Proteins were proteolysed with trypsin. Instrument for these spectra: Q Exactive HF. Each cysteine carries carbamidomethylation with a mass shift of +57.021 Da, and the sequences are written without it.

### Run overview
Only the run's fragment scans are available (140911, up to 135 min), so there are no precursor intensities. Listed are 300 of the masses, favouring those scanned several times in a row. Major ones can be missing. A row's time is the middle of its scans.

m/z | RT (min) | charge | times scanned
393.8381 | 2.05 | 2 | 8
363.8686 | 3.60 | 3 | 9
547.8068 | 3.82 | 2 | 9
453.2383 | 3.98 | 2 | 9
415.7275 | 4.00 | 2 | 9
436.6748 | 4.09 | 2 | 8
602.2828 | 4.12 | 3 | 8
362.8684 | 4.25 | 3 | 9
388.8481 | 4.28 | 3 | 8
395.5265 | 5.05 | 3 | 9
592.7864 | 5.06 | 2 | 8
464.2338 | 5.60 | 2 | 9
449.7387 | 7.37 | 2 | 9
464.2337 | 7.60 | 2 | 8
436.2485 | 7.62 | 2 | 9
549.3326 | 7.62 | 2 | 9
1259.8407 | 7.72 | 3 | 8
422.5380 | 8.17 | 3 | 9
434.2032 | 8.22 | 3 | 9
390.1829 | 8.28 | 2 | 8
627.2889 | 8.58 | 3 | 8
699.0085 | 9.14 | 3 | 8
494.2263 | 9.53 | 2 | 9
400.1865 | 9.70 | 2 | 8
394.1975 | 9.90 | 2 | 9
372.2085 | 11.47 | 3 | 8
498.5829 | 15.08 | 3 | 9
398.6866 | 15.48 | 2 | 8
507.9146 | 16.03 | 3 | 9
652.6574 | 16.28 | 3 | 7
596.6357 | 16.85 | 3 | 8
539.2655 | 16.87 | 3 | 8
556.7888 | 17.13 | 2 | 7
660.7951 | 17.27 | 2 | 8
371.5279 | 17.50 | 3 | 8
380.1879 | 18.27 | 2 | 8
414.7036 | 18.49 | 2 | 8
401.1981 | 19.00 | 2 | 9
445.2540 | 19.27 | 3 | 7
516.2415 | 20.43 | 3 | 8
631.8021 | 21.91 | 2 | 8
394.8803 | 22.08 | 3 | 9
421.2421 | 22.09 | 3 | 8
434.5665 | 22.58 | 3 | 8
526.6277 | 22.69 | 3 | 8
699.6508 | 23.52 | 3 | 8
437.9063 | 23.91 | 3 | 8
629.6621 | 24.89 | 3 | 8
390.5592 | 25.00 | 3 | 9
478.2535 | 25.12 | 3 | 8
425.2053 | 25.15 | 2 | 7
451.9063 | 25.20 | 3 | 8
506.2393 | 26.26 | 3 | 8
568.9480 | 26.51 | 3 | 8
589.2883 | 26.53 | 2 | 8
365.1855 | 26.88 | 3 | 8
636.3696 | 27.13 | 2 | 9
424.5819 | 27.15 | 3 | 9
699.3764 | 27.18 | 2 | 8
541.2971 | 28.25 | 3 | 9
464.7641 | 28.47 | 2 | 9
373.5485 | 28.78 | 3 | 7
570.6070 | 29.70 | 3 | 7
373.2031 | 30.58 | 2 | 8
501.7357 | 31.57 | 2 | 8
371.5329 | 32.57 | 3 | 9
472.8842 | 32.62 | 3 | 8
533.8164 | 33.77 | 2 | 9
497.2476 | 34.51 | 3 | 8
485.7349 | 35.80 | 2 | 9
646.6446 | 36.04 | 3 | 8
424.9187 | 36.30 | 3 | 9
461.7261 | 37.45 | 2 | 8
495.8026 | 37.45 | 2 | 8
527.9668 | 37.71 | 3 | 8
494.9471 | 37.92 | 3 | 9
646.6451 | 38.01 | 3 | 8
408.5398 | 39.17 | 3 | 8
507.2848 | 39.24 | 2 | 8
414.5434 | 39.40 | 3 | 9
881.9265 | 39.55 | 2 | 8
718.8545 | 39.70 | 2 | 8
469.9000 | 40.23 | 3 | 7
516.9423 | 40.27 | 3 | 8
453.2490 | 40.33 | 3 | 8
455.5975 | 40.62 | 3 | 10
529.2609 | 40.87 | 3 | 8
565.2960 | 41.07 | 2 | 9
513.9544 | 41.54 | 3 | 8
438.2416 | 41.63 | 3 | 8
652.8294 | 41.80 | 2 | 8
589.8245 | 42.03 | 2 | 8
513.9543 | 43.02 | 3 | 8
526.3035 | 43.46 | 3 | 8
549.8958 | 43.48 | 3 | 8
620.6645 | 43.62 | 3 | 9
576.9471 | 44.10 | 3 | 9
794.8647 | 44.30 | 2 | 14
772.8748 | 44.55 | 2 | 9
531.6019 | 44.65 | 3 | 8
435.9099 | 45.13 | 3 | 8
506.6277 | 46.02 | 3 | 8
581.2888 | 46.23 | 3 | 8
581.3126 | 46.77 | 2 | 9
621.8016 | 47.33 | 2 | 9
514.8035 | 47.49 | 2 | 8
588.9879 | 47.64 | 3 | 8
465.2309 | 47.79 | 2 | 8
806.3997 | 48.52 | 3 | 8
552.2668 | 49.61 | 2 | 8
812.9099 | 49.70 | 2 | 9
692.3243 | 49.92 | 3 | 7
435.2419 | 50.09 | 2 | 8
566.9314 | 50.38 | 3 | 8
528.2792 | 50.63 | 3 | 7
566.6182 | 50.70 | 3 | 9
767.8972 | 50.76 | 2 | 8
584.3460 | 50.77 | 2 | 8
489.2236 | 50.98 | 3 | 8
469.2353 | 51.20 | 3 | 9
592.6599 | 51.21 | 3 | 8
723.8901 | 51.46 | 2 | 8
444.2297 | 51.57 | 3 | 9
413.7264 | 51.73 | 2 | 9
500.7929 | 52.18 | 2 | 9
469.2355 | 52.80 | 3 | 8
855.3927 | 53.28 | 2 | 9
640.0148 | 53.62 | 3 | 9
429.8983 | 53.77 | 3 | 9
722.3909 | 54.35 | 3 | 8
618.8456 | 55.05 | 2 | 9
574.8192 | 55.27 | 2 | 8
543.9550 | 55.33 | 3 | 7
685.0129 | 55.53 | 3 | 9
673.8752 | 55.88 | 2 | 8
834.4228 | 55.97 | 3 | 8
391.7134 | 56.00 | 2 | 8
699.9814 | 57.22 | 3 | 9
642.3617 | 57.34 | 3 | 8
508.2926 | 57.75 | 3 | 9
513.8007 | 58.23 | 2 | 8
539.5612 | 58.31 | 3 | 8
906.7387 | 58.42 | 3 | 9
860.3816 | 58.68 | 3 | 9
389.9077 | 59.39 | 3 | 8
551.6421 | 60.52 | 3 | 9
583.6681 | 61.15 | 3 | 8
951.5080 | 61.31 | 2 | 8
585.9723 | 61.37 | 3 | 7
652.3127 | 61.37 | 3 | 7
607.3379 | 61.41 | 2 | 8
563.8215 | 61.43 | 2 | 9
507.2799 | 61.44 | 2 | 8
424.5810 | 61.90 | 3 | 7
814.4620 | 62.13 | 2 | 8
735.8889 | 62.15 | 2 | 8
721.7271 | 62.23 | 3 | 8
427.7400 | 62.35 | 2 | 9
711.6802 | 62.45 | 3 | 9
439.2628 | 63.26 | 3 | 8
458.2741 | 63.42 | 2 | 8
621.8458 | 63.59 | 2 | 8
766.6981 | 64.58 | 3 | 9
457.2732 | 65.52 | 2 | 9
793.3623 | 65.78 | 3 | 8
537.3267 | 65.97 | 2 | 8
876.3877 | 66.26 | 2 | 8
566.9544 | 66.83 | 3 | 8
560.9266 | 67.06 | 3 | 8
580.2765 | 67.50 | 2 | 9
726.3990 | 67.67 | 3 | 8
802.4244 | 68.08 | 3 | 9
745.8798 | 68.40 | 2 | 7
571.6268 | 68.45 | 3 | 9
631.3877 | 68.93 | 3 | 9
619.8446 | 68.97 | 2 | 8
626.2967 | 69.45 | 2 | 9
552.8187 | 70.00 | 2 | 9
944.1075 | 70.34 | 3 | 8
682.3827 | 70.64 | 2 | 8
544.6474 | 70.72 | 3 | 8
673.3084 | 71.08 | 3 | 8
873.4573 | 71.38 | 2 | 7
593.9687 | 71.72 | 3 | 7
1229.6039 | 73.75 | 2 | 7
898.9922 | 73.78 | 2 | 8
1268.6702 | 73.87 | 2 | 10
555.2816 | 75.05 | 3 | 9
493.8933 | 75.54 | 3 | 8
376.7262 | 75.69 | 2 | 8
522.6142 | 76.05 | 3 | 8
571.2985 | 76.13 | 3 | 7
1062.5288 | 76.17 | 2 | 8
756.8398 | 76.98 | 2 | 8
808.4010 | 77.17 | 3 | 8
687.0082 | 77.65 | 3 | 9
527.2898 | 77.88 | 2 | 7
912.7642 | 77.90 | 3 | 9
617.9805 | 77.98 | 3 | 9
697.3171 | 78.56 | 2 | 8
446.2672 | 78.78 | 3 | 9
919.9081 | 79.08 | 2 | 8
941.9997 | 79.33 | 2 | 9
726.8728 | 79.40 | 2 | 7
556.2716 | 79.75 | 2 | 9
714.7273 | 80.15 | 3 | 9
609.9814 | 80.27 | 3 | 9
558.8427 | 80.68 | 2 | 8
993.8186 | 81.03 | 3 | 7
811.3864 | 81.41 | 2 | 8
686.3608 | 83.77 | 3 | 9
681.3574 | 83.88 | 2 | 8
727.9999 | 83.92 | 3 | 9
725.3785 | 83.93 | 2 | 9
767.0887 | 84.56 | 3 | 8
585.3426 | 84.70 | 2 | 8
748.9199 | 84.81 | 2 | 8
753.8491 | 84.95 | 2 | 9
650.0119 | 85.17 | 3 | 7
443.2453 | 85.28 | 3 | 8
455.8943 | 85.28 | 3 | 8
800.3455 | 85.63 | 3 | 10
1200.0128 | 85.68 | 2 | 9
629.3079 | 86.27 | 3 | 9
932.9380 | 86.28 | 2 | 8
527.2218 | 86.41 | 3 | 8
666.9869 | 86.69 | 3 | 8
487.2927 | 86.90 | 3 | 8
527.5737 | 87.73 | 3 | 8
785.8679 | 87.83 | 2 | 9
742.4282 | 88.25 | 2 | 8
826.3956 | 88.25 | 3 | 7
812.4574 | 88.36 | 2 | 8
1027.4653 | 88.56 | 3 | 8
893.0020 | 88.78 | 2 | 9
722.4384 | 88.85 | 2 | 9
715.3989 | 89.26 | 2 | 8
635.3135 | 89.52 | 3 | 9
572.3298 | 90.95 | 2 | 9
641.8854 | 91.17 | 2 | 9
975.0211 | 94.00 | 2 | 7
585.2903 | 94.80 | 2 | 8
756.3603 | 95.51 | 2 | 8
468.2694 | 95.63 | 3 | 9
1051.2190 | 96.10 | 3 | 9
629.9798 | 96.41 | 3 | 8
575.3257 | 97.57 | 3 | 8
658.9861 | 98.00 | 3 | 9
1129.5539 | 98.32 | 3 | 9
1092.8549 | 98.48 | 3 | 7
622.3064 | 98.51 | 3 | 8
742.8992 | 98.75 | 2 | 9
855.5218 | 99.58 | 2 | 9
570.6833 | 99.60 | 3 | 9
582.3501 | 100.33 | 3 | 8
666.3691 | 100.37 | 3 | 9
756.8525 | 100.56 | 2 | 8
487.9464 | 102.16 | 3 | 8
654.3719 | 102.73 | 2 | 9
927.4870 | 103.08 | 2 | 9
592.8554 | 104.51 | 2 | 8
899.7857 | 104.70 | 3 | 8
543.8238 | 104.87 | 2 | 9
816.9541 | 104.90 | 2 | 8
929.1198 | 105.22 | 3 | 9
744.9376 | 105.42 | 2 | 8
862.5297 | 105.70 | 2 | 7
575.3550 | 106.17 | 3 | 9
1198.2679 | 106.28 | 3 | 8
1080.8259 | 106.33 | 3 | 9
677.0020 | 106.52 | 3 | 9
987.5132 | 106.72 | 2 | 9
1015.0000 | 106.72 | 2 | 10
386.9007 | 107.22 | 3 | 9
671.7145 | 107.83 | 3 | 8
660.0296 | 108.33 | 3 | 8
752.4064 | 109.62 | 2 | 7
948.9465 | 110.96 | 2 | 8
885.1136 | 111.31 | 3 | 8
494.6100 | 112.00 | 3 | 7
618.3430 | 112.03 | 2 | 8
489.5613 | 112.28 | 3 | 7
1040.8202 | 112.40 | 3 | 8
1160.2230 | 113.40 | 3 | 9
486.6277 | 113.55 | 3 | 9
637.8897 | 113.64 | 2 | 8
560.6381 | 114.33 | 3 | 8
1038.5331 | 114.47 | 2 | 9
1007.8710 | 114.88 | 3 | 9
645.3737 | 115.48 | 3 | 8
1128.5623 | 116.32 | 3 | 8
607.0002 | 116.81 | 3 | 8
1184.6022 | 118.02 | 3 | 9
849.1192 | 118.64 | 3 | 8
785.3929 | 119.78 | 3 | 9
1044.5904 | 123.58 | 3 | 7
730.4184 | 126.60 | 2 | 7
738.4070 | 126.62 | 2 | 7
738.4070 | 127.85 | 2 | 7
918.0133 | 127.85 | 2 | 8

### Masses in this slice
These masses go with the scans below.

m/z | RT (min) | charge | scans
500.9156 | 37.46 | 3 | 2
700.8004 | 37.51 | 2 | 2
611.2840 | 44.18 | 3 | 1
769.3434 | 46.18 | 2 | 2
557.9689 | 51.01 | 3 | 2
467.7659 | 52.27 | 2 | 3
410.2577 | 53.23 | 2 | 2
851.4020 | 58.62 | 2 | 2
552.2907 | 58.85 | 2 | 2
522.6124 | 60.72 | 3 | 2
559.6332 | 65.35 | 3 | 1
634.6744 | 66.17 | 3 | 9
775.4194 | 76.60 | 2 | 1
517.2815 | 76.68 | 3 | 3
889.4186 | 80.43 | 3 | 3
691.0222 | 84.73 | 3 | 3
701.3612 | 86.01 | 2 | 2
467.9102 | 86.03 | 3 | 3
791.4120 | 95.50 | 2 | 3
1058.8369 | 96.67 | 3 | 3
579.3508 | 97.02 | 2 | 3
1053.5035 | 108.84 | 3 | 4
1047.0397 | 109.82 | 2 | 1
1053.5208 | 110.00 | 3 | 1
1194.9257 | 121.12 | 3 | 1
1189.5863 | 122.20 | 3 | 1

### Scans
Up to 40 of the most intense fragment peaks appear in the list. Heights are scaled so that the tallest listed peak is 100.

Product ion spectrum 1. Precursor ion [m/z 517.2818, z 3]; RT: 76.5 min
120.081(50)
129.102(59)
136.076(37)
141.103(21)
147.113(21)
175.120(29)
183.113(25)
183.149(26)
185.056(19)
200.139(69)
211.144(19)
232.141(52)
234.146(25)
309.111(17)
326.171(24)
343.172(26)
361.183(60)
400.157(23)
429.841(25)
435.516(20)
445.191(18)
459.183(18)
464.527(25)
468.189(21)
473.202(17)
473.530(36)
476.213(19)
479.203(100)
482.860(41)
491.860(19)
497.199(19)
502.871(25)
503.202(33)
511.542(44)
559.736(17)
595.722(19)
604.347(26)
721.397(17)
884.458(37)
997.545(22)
Sequence: NIDPLIYKDIMSK
Est. probability: 99%
Lower-ranked matches: nothing close
Peak assignments:
129.102: y_1-H2O
136.076: immonium Y
147.113: y_1
200.139: a_2
234.146: y_2
326.171: internal-IDP
604.347: y_10 2+
721.397: y_6
884.458: y_7
997.545: y_8

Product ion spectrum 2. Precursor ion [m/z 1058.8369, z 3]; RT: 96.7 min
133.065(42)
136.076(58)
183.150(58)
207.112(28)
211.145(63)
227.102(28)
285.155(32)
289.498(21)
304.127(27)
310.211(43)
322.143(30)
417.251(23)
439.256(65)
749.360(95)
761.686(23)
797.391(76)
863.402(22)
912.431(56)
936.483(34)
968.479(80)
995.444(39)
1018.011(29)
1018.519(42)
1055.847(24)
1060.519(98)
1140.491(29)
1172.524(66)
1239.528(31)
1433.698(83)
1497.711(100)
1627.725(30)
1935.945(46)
Sequence: YASICQMN[Deamidated]GLVPIVEPEVLM[Oxidation]DGAHDLER at M+1
Est. probability: 85%
Lower-ranked matches: YASICQ[Deamidated]MNGLVPIVEPEVLM[Oxidation]DGAHDLER at M+1 (confidence 5%)
Peak assignments, taking the likeliest candidate:
136.076: immonium Y
183.150: internal-PI-CO
207.112: a_2
211.145: internal-PI
227.102: internal-EP
304.127: b_3-H2O
310.211: internal-LVP
322.143: b_3
417.251: y_3
439.256: internal-PIVE
749.360: y_13 2+
797.391: y_7
863.402: y_15 2+
912.431: y_8
936.483: y_17-CH4SO 2+
968.479: y_17 2+
1018.011: y_18 2+
1018.519: y_18 2+ iso1
1172.524: y_10
1433.698: y_13-CH4SO
1497.711: y_13
1935.945: y_17

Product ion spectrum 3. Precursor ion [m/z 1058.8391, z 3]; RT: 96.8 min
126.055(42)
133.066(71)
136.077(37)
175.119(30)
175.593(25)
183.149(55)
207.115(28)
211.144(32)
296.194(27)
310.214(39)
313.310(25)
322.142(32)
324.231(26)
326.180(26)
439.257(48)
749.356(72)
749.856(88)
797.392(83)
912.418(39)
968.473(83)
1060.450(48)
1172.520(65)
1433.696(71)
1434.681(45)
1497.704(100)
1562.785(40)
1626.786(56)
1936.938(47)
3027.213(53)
Sequence: YASICQMN[Deamidated]GLVPIVEPEVLM[Oxidation]DGAHDLER at M+1
Est. probability: 80%
Lower-ranked matches: YASICQ[Deamidated]MNGLVPIVEPEVLM[Oxidation]DGAHDLER at M+1 (confidence 5%)
Peak assignments, taking the likeliest candidate:
136.077: immonium Y
175.119: y_1
207.115: a_2
310.214: internal-LVP
322.142: b_3
439.257: internal-PIVE
749.356: y_13 2+
749.856: y_13 2+ iso1
797.392: y_7
912.418: y_8
968.473: y_17 2+
1433.696: y_13-CH4SO
1497.704: y_13

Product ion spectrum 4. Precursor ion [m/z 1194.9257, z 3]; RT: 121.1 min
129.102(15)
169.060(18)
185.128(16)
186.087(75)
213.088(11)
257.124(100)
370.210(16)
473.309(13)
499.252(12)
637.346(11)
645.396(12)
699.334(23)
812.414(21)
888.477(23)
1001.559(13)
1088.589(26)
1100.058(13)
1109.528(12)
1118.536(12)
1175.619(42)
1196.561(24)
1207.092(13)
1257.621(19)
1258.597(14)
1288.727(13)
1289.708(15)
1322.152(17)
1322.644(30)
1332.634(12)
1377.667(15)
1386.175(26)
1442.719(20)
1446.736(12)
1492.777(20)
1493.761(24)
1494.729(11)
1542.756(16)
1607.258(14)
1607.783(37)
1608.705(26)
Sequence: AQALEDALQETSQFSDKLDGM[Oxidation]LSSLNETANLVK
Est. probability: 90%
Lower-ranked matches: nothing close
Peak assignments:
129.102: y_1-H2O
185.128: internal-AL
186.087: internal-AN
473.309: y_4
645.396: y_6
699.334: b_7
812.414: b_8
888.477: y_8
1001.559: y_9
1088.589: y_10
1175.619: y_11
1207.092: y_22 2+
1257.621: y_23 2+
1288.727: y_12
1322.152: y_24 2+
1322.644: y_24 2+ iso1
1377.667: y_25-NH3 2+
1386.175: y_25 2+
1442.719: y_26 2+
1492.777: y_14
1607.783: y_15

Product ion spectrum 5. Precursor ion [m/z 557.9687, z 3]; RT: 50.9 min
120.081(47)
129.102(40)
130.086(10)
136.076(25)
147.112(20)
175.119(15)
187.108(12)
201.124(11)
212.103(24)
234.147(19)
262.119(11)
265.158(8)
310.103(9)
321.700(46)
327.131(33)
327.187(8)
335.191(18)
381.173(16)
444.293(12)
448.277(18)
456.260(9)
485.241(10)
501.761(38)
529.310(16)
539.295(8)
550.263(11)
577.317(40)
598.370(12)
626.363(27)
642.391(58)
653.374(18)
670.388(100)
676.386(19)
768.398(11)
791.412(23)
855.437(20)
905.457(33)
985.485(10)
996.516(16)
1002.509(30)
Sequence: ALRDTLPNDVELTSK
Est. probability: 99%
Lower-ranked matches: nothing close
Peak assignments:
129.102: y_1-H2O
130.086: y_1-NH3
147.112: y_1
212.103: internal-PN
234.147: y_2
327.131: internal-PND
327.187: b_6-NH3 2+
335.191: y_3
448.277: y_4
456.260: b_4
501.761: y_9 2+
539.295: b_5-H2O
577.317: y_5
642.391: a_6
670.388: b_6
676.386: y_6
791.412: y_7
905.457: y_8
985.485: y_9-NH3
996.516: b_9
1002.509: y_9

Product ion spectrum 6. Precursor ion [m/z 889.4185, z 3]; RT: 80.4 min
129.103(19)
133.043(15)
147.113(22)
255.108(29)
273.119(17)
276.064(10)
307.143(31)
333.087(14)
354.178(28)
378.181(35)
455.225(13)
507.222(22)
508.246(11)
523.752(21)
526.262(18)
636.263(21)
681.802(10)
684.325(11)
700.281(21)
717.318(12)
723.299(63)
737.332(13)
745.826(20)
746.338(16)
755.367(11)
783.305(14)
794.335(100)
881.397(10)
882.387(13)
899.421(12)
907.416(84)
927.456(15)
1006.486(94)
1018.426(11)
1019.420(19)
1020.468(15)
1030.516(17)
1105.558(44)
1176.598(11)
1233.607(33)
Sequence: no confident match

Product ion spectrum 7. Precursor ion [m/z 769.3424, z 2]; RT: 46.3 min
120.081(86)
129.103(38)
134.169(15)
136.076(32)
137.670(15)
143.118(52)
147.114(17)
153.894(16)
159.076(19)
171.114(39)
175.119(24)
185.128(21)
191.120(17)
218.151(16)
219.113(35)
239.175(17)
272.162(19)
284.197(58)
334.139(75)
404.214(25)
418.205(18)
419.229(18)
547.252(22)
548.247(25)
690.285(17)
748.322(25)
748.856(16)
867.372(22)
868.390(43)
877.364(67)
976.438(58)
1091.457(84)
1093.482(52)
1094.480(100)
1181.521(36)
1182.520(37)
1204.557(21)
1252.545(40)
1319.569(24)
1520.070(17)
Sequence: FADIDVENSEENR
Est. probability: 99%
Lower-ranked matches: nothing close
Peak assignments:
120.081: immonium F
175.119: y_1
191.120: a_2
219.113: b_2
334.139: b_3
418.205: y_3
547.252: y_4
748.322: y_6
877.364: y_7
976.438: y_8
1091.457: y_9
1204.557: y_10
1319.569: y_11

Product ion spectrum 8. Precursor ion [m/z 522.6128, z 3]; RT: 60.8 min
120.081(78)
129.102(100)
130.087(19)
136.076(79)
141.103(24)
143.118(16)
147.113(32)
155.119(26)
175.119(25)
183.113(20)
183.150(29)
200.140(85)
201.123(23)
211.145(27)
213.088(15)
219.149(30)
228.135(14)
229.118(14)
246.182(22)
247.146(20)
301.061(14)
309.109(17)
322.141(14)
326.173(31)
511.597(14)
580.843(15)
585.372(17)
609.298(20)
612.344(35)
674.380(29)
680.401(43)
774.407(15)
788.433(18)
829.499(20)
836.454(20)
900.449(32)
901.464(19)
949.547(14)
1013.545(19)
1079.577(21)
Relative to scan 1, the neutral mass is about 15.99 Da heavier. Shared peaks include that scan's y_1. Shifted by that mass, divided by the ion's charge: that scan's y_7 to 900.449, y_8 to 1013.545, y_10 2+ to 612.344.
Sequence: NIDPLIYKDIM[Oxidation]SK
Est. probability: 99%
Lower-ranked matches: nothing close
Peak assignments:
129.102: y_1-H2O
130.087: y_1-NH3
136.076: immonium Y
147.113: y_1
200.140: a_2
228.135: b_2
326.173: internal-IDP
609.298: y_5
612.344: y_10 2+
836.454: y_7-CH4SO
900.449: y_7
949.547: y_8-CH4SO
1013.545: y_8

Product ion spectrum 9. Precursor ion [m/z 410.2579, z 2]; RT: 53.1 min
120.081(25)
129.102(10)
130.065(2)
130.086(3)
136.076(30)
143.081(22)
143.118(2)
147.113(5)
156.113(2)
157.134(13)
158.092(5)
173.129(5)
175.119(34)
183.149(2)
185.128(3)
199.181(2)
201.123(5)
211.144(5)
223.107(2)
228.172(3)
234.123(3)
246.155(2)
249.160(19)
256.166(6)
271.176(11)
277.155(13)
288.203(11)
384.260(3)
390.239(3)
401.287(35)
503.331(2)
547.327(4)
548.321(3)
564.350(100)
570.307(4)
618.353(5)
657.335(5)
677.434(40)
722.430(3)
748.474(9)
Sequence: AAIYILR
Est. probability: 99%
Lower-ranked matches: nothing close
Peak assignments:
136.076: immonium Y
143.081: b_2
157.134: internal-AI-CO
158.092: y_1-NH3
175.119: y_1
185.128: internal-AI
228.172: a_3
249.160: internal-IY-CO
256.166: b_3
271.176: y_2-NH3
277.155: internal-IY
288.203: y_2
384.260: y_3-NH3
390.239: internal-IYI
401.287: y_3
547.327: y_4-NH3
564.350: y_4
677.434: y_5
748.474: y_6

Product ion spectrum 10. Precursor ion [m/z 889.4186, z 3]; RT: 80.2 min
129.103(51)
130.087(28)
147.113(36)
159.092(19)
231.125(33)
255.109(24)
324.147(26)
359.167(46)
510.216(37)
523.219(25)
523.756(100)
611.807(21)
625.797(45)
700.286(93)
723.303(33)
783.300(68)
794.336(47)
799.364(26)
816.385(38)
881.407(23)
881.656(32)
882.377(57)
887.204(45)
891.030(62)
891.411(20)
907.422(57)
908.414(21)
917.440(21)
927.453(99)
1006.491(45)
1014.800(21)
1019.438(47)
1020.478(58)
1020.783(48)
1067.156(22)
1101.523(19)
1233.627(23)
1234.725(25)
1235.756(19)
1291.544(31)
Sequence: no peptide assigned

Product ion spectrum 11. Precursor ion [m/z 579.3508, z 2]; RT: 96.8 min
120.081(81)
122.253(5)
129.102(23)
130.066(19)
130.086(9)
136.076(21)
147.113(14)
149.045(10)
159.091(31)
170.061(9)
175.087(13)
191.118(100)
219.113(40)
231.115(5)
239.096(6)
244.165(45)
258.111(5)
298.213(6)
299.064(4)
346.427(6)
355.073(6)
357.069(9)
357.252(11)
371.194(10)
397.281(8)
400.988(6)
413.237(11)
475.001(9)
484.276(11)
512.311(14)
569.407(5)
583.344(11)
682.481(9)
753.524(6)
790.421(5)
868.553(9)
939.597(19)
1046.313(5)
Sequence: AFADALLVIPK
Est. probability: 99%
Lower-ranked matches: nothing close
Peak assignments:
120.081: immonium F
129.102: y_1-H2O
130.086: y_1-NH3
147.113: y_1
191.118: a_2
219.113: b_2
244.165: y_2
258.111: internal-ADA
298.213: internal-ALL
357.252: y_3
371.194: internal-ADAL
397.281: internal-ALLV
569.407: y_5
682.481: y_6
753.524: y_7
868.553: y_8
939.597: y_9

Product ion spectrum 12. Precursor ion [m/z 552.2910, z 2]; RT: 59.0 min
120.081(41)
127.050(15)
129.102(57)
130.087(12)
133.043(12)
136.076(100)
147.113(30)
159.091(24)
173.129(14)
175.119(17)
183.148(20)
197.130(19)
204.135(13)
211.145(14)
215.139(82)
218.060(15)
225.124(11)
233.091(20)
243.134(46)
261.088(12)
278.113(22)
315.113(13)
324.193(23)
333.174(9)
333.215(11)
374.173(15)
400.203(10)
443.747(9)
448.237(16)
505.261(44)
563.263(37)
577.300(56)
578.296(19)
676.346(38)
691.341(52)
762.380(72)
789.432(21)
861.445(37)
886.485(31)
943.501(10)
Sequence: ELVAWGDSVK
Est. probability: 99%
Lower-ranked matches: nothing close
Peak assignments:
129.102: y_1-H2O
130.087: y_1-NH3
147.113: y_1
159.091: immonium W
215.139: a_2
225.124: b_2-H2O
243.134: b_2
324.193: b_3-H2O
333.215: y_3
448.237: y_4
505.261: y_5
691.341: y_6
762.380: y_7
861.445: y_8

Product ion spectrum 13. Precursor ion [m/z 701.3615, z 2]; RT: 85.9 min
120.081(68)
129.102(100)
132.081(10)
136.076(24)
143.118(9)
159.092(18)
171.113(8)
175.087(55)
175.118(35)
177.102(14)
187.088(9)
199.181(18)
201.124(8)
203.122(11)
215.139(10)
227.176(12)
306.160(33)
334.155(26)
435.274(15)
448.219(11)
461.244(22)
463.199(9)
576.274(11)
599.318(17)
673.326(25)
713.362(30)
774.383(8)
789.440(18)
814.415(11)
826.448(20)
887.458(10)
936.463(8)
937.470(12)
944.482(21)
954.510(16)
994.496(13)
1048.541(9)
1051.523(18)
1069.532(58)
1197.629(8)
Sequence: GFKDQIYDIFR
Est. probability: 99%
Lower-ranked matches: nothing close
Peak assignments:
120.081: immonium F
136.076: immonium Y
175.118: y_1
177.102: a_2
187.088: b_2-H2O
435.274: y_3
448.219: b_4
576.274: b_5
599.318: y_9 2+
713.362: y_5
826.448: y_6
937.470: y_7-NH3
954.510: y_7
1051.523: y_8-H2O
1069.532: y_8
1197.629: y_9

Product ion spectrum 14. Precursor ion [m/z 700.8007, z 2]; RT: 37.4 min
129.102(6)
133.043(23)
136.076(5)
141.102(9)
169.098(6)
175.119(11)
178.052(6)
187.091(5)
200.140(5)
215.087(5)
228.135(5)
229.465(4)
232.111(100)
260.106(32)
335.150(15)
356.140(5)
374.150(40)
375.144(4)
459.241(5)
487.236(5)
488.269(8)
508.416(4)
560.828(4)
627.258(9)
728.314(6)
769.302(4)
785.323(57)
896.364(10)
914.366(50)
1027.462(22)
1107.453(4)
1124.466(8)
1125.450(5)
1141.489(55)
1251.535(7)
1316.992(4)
Sequence: not identified

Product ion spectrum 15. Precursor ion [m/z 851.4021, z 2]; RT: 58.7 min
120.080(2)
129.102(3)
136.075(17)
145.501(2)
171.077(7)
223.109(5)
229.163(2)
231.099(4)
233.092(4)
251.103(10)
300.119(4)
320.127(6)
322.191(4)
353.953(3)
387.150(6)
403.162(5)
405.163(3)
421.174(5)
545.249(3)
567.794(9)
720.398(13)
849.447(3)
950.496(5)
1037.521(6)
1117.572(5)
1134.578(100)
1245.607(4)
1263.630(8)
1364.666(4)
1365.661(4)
Sequence: YSSTEPSTEGEVIFR
Est. probability: 99%
Lower-ranked matches: nothing close
Peak assignments:
120.080: immonium F
136.075: immonium Y
223.109: a_2
231.099: internal-TE
233.092: b_2-H2O
251.103: b_2
320.127: b_3-H2O
322.191: y_2
405.163: internal-SSTE
421.174: b_4-H2O
567.794: y_10 2+
720.398: y_6
849.447: y_7
950.496: y_8
1037.521: y_9
1117.572: y_10-NH3
1134.578: y_10
1245.607: y_11-H2O
1263.630: y_11
1364.666: y_12
1365.661: y_12 iso1

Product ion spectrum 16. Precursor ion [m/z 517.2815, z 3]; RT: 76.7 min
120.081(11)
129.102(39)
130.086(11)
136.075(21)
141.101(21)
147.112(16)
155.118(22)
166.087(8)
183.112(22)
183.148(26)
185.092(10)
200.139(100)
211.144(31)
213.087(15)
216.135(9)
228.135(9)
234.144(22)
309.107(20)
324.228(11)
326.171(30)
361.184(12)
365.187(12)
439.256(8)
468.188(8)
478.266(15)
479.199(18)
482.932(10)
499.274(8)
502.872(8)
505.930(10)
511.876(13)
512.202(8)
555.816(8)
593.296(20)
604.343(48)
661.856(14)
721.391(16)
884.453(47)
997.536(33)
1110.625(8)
Same precursor as scan 1 and at about the same time. Recurring here: scan 1's y_1, y_2, y_6, y_7, y_8 and y_10 2+.
Sequence: NIDPLIYKDIMSK
Est. probability: 99%
Lower-ranked matches: nothing close
Peak assignments:
129.102: y_1-H2O
130.086: y_1-NH3
136.075: immonium Y
147.112: y_1
183.148: internal-PL-CO
185.092: internal-DP-CO
200.139: a_2
211.144: internal-PL
213.087: internal-DP
216.135: y_2-H2O
228.135: b_2
234.144: y_2
324.228: internal-PLI
326.171: internal-IDP
365.187: y_3
439.256: internal-IDPL
478.266: y_4
499.274: y_8 2+
555.816: y_9 2+
593.296: y_5
604.343: y_10 2+
661.856: y_11 2+
721.391: y_6
884.453: y_7
997.536: y_8
1110.625: y_9

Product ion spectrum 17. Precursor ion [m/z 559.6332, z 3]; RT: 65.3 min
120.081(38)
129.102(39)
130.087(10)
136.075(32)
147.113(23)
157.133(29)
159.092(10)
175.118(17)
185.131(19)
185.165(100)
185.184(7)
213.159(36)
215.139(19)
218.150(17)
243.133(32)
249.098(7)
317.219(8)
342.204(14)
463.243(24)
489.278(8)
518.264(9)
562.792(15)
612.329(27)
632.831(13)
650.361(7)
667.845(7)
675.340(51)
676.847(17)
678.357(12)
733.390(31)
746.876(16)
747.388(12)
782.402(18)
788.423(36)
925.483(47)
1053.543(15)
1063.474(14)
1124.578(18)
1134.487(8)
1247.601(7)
Sequence: LALDSREDAEFIVAK
Est. probability: 98%
Lower-ranked matches: nothing close
Peak assignments:
120.081: immonium F
129.102: y_1-H2O
130.087: y_1-NH3
147.113: y_1
157.133: a_2
185.131: b_2
218.150: y_2
317.219: y_3
632.831: y_11 2+
746.876: y_13 2+
782.402: y_14 2+
1247.601: b_11

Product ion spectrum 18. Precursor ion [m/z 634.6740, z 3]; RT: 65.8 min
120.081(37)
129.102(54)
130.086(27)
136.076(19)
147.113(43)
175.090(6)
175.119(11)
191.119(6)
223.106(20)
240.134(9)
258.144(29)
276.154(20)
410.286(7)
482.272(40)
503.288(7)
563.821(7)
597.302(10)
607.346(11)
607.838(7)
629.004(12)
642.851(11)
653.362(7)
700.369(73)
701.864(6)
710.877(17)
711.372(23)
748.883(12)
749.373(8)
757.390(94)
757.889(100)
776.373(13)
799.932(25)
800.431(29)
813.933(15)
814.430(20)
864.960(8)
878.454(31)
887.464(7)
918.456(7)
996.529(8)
Sequence: unknown

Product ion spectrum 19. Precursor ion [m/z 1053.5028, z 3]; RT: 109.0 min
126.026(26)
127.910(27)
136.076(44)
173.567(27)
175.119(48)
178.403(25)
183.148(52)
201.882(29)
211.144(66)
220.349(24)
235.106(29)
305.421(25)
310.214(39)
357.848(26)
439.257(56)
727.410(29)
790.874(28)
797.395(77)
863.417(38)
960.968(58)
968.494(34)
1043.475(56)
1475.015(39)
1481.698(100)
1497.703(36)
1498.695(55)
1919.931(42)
Sequence: YASICQMN[Deamidated]GLVPIVEPEVLMDGAHDLER at M+1
Est. probability: 70%
Lower-ranked matches: nothing close
Peak assignments:
136.076: immonium Y
175.119: y_1
235.106: b_2
797.395: y_7
1043.475: y_9
1481.698: y_13
1497.703: y_27 2+
1919.931: y_17

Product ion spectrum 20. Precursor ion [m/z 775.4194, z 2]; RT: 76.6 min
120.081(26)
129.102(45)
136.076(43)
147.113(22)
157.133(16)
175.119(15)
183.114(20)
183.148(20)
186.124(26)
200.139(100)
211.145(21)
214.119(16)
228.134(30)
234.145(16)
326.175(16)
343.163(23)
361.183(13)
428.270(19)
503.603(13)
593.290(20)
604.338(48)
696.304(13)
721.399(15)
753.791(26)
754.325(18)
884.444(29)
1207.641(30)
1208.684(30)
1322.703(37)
Same neutral mass as scan 1, at another charge and at about the same time. Recurring here: that scan's y_1, y_2, y_6, y_7 and y_10 2+.
Sequence: NIDPLIYKDIMSK
Est. probability: 99%
Lower-ranked matches: nothing close
Peak assignments:
129.102: y_1-H2O
136.076: immonium Y
147.113: y_1
183.148: internal-PL-CO
200.139: a_2
211.145: internal-PL
228.134: b_2
234.145: y_2
343.163: b_3
593.290: y_5
604.338: y_10 2+
721.399: y_6
884.444: y_7
1322.703: y_11

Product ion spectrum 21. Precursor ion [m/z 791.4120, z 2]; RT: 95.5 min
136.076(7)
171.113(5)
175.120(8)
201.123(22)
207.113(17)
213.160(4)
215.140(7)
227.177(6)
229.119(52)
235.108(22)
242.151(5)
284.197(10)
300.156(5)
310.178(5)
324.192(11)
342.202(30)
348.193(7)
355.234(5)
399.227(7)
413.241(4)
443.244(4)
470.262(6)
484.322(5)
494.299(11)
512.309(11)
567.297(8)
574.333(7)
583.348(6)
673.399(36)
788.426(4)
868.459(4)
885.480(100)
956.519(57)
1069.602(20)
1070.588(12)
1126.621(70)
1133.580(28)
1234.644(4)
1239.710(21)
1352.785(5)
Sequence: SFLTPQDVVEGVYK
Est. probability: 90%
Lower-ranked matches: nothing close
Peak assignments:
136.076: immonium Y
207.113: a_2
235.108: b_2
310.178: y_2
348.193: b_3
567.297: y_10 2+
1133.580: y_10
1234.644: y_11

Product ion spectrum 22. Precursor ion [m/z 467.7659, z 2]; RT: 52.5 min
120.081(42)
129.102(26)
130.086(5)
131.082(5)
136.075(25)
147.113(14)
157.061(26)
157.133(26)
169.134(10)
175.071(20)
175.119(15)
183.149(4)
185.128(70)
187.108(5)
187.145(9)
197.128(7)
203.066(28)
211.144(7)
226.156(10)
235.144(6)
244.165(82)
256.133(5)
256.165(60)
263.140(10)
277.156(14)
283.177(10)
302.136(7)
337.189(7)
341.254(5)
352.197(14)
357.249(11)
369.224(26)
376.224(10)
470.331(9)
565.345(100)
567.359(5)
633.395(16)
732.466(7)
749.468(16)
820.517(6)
Sequence: SDVYLLPK
Est. probability: 99%
Lower-ranked matches: nothing close
Peak assignments:
129.102: y_1-H2O
130.086: y_1-NH3
136.075: immonium Y
147.113: y_1
175.071: a_2
203.066: b_2
226.156: y_2-H2O
244.165: y_2
302.136: b_3
357.249: y_3
376.224: internal-VYL
470.331: y_4
633.395: y_5
732.466: y_6

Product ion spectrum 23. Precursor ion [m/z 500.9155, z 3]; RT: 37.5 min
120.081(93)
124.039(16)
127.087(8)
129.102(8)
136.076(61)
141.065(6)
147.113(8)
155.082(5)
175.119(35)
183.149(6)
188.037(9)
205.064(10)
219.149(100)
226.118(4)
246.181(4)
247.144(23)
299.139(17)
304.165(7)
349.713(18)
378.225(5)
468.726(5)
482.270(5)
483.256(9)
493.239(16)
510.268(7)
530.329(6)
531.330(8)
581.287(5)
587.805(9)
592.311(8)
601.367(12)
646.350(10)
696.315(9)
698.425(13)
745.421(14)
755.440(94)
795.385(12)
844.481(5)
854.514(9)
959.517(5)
Sequence: YYGGTDVVDKVER
Est. probability: 99%
Lower-ranked matches: nothing close
Peak assignments:
136.076: immonium Y
175.119: y_1
299.139: a_2
304.165: y_2
531.330: y_4
587.805: y_11 2+
646.350: y_5
745.421: y_6
844.481: y_7
959.517: y_8

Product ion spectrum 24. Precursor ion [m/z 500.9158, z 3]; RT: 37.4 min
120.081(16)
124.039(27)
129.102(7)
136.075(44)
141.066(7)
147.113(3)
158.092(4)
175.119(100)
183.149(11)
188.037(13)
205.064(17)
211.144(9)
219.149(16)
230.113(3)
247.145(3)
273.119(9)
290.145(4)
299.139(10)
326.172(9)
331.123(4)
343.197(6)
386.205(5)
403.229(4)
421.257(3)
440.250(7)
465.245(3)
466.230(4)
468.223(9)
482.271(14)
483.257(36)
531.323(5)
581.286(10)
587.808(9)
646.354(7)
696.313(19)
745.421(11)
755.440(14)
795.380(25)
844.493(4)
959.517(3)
The same precursor as scan 23 and at about the same time. Recurring here: that scan's y_1, y_4, y_5, y_6, y_7, y_8 and y_11 2+.
Sequence: YYGGTDVVDKVER
Est. probability: 99%
Lower-ranked matches: nothing close
Peak assignments:
136.075: immonium Y
158.092: y_1-NH3
175.119: y_1
299.139: a_2
331.123: internal-GGTD
343.197: internal-VDK
386.205: y_3-NH3
403.229: y_3
531.323: y_4
587.808: y_11 2+
646.354: y_5
745.421: y_6
844.493: y_7
959.517: y_8
Probably mixed in: GM[Oxidation]VDCFVR (2+), giving b_2 205.064, y_3 421.257, y_4 581.286, y_5 696.313, y_6 795.380

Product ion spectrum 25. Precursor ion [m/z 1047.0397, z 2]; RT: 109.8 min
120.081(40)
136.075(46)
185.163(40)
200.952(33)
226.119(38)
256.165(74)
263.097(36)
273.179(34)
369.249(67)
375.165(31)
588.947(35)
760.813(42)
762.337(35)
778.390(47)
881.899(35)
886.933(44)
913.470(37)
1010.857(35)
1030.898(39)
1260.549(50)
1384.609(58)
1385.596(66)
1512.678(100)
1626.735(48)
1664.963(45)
Sequence: GVVLVLGAGDTAFDCATSALR
Est. probability: 90%
Lower-ranked matches: nothing close
Peak assignments:
120.081: immonium F
256.165: b_3
369.249: b_4
778.390: y_7
1384.609: y_13
1512.678: y_15

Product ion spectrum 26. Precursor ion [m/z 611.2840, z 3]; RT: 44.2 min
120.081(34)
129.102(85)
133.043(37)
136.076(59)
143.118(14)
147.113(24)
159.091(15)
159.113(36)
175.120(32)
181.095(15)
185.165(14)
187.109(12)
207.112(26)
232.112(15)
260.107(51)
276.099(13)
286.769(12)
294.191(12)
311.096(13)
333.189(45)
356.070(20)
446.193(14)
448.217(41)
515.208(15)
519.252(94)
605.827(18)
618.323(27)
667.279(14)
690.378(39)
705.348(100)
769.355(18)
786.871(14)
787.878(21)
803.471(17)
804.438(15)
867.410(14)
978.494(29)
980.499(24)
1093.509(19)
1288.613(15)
Sequence: VCWVGHDSSVSVADASR
Est. probability: 99%
Lower-ranked matches: nothing close
Peak assignments:
133.043: immonium C(cam)
159.091: immonium W
159.113: internal-SV-CO
175.120: y_1
187.109: internal-SV
232.112: a_2
260.107: b_2
333.189: y_3
446.193: b_3
448.217: y_4
519.252: y_5
618.323: y_6
705.348: y_7
786.871: y_15 2+
978.494: y_10
1093.509: y_11

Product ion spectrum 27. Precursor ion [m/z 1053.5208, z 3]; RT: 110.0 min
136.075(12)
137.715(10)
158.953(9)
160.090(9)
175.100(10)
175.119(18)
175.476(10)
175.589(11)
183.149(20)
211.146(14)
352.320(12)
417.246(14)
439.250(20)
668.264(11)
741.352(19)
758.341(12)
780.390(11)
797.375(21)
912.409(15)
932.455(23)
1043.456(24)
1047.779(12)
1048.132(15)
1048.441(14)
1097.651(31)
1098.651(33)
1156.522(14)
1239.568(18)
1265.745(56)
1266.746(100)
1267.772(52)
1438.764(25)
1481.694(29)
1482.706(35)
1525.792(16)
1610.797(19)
Sequence: YASICQMNGLVPIVEPEVLMDGAHDLER at M+2
Est. probability: 75%
Lower-ranked matches: YASICQMN[Deamidated]GLVPIVEPEVLMDGAHDLER at M+1 (confidence 15%)
The 1 Da shift has two readings: isotope or deamidation.
Peak assignments, taking the likeliest candidate:
136.075: immonium Y
175.119: y_1
417.246: y_3
439.250: internal-PIVE
741.352: y_13 2+
797.375: y_7
912.409: y_8
1043.456: y_9
1156.522: y_10
1481.694: y_13
1482.706: b_27-H2O 2+

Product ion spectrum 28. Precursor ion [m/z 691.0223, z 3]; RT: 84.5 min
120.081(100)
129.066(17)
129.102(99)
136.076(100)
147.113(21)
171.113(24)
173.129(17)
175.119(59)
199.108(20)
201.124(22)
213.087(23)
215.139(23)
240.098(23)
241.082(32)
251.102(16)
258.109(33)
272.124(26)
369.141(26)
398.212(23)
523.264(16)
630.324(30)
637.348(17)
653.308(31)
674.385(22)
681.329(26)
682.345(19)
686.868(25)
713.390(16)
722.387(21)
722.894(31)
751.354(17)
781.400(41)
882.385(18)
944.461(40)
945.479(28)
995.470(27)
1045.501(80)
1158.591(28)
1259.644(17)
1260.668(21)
Sequence: QEQELALTITYKEYWR
Est. probability: 99%
Lower-ranked matches: nothing close
Peak assignments:
136.076: immonium Y
175.119: y_1
215.139: internal-LT
240.098: b_2-H2O
241.082: b_2-NH3
258.109: b_2
369.141: b_3-NH3
523.264: y_7 2+
630.324: y_9 2+
653.308: y_4
681.329: b_6-H2O
686.868: y_10 2+
713.390: y_11-H2O 2+
722.387: y_11 2+
722.894: y_11 2+ iso1
781.400: y_5
944.461: y_6
1045.501: y_7
1158.591: y_8
1259.644: y_9

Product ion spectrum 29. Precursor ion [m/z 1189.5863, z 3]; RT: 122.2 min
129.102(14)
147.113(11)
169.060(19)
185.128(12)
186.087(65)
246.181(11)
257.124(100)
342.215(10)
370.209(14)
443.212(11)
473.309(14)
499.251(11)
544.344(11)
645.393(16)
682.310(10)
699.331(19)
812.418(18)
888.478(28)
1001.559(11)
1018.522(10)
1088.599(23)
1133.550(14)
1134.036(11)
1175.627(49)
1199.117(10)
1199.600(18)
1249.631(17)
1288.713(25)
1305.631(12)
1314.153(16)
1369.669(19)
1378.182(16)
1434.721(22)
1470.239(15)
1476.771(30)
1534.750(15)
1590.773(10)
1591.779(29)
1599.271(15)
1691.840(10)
Compared with scan 4, the neutral mass is about 16.02 Da lighter. Recurring here: scan 4's b_8, y_4, y_6, y_8, y_9, y_10, y_11 and y_12. Shifted by that mass, divided by the ion's charge: scan 4's y_14 to 1476.771, y_23 2+ to 1249.631, y_24 2+ to 1314.153, y_25 2+ to 1378.182, y_26 2+ to 1434.721.
Sequence: AQALEDALQETSQFSDKLDGMLSSLNETANLVK
Est. probability: 98%
Lower-ranked matches: nothing close
Peak assignments:
129.102: y_1-H2O
147.113: y_1
185.128: internal-AL
186.087: internal-AN
246.181: y_2
473.309: y_4
544.344: y_5
645.393: y_6
682.310: b_7-NH3
699.331: b_7
812.418: b_8
888.478: y_8
1001.559: y_9
1088.599: y_10
1175.627: y_11
1199.117: y_22 2+
1249.631: y_23 2+
1288.713: y_12
1305.631: y_24-NH3 2+
1314.153: y_24 2+
1369.669: y_25-NH3 2+
1378.182: y_25 2+
1434.721: y_26 2+
1470.239: y_27 2+
1476.771: y_14

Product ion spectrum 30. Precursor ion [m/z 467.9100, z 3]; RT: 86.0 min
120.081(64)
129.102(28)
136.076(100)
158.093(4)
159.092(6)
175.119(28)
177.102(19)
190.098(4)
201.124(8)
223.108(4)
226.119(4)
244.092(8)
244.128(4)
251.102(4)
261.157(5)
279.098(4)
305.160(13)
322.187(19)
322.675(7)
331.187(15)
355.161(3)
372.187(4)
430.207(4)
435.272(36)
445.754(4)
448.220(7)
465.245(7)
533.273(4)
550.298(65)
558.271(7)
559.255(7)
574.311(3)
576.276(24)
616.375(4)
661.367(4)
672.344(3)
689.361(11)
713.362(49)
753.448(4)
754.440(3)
The same neutral mass as scan 13, in a different charge state and at about the same time. Recurring here: that scan's b_4, b_5, y_1, y_3 and y_5.
Sequence: GFKDQIYDIFR
Est. probability: 99%
Lower-ranked matches: nothing close
Peak assignments:
120.081: immonium F
136.076: immonium Y
158.093: y_1-NH3
175.119: y_1
177.102: a_2
244.092: internal-DQ
244.128: internal-KD
251.102: internal-YD-CO
261.157: internal-IF
279.098: internal-YD
305.160: y_2-NH3
322.187: y_2
372.187: internal-KDQ
430.207: b_4-H2O
435.272: y_3
448.220: b_4
533.273: y_4-NH3
550.298: y_4
558.271: b_5-H2O
559.255: b_5-NH3
576.276: b_5
661.367: a_6
689.361: b_6
713.362: y_5

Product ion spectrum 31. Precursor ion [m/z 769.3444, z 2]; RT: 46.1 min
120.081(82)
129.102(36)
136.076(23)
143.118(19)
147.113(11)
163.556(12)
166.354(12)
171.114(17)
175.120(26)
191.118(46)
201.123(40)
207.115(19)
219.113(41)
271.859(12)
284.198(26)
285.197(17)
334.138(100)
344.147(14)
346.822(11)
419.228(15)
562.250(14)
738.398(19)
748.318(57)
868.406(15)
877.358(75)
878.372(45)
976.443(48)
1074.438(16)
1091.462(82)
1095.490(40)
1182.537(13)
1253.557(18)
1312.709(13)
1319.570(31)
The same precursor as scan 7 and at about the same time. Recurring here: scan 7's b_2, b_3, y_1, y_6, y_7, y_8, y_9 and y_11.
Sequence: FADIDVENSEENR
Est. probability: 99%
Lower-ranked matches: nothing close
Peak assignments:
120.081: immonium F
175.120: y_1
191.118: a_2
219.113: b_2
334.138: b_3
344.147: internal-DID
562.250: b_5
748.318: y_6
877.358: y_7
976.443: y_8
1074.438: y_9-NH3
1091.462: y_9
1319.570: y_11

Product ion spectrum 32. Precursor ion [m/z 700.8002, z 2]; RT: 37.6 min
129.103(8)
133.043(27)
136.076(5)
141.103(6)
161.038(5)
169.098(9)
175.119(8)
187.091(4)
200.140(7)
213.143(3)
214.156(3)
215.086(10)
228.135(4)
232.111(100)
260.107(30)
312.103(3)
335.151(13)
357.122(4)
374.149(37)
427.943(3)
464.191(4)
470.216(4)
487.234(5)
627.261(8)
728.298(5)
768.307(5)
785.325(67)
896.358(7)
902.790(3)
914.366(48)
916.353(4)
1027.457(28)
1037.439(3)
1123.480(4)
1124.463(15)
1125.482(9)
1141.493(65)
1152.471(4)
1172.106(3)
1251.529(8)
Sequence: unidentified

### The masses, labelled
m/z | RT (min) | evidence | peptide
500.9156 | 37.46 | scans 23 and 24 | YYGGTDVVDKVER
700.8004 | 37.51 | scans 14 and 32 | unknown
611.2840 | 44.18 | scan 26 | VCWVGHDSSVSVADASR
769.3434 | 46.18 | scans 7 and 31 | FADIDVENSEENR
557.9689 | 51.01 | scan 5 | ALRDTLPNDVELTSK
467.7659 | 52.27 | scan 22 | SDVYLLPK
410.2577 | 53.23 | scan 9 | AAIYILR
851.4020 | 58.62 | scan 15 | YSSTEPSTEGEVIFR
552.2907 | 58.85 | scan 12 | ELVAWGDSVK
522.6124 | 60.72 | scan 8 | NIDPLIYKDIM[Oxidation]SK
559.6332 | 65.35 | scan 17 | LALDSREDAEFIVAK
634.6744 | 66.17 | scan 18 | unknown
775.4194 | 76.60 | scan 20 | NIDPLIYKDIMSK
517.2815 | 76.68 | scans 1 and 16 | NIDPLIYKDIMSK
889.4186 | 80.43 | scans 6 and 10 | unknown
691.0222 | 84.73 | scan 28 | QEQELALTITYKEYWR
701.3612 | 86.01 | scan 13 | GFKDQIYDIFR
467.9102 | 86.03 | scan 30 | GFKDQIYDIFR
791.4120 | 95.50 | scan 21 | SFLTPQDVVEGVYK
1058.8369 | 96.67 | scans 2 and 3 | YASICQMN[Deamidated]GLVPIVEPEVLM[Oxidation]DGAHDLER at M+1
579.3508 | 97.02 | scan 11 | AFADALLVIPK
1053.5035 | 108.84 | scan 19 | YASICQMN[Deamidated]GLVPIVEPEVLMDGAHDLER at M+1 (uncertain)
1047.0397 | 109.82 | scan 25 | GVVLVLGAGDTAFDCATSALR
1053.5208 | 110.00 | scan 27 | YASICQMNGLVPIVEPEVLMDGAHDLER at M+2 (uncertain)
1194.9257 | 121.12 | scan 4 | AQALEDALQETSQFSDKLDGM[Oxidation]LSSLNETANLVK
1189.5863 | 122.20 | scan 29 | AQALEDALQETSQFSDKLDGMLSSLNETANLVK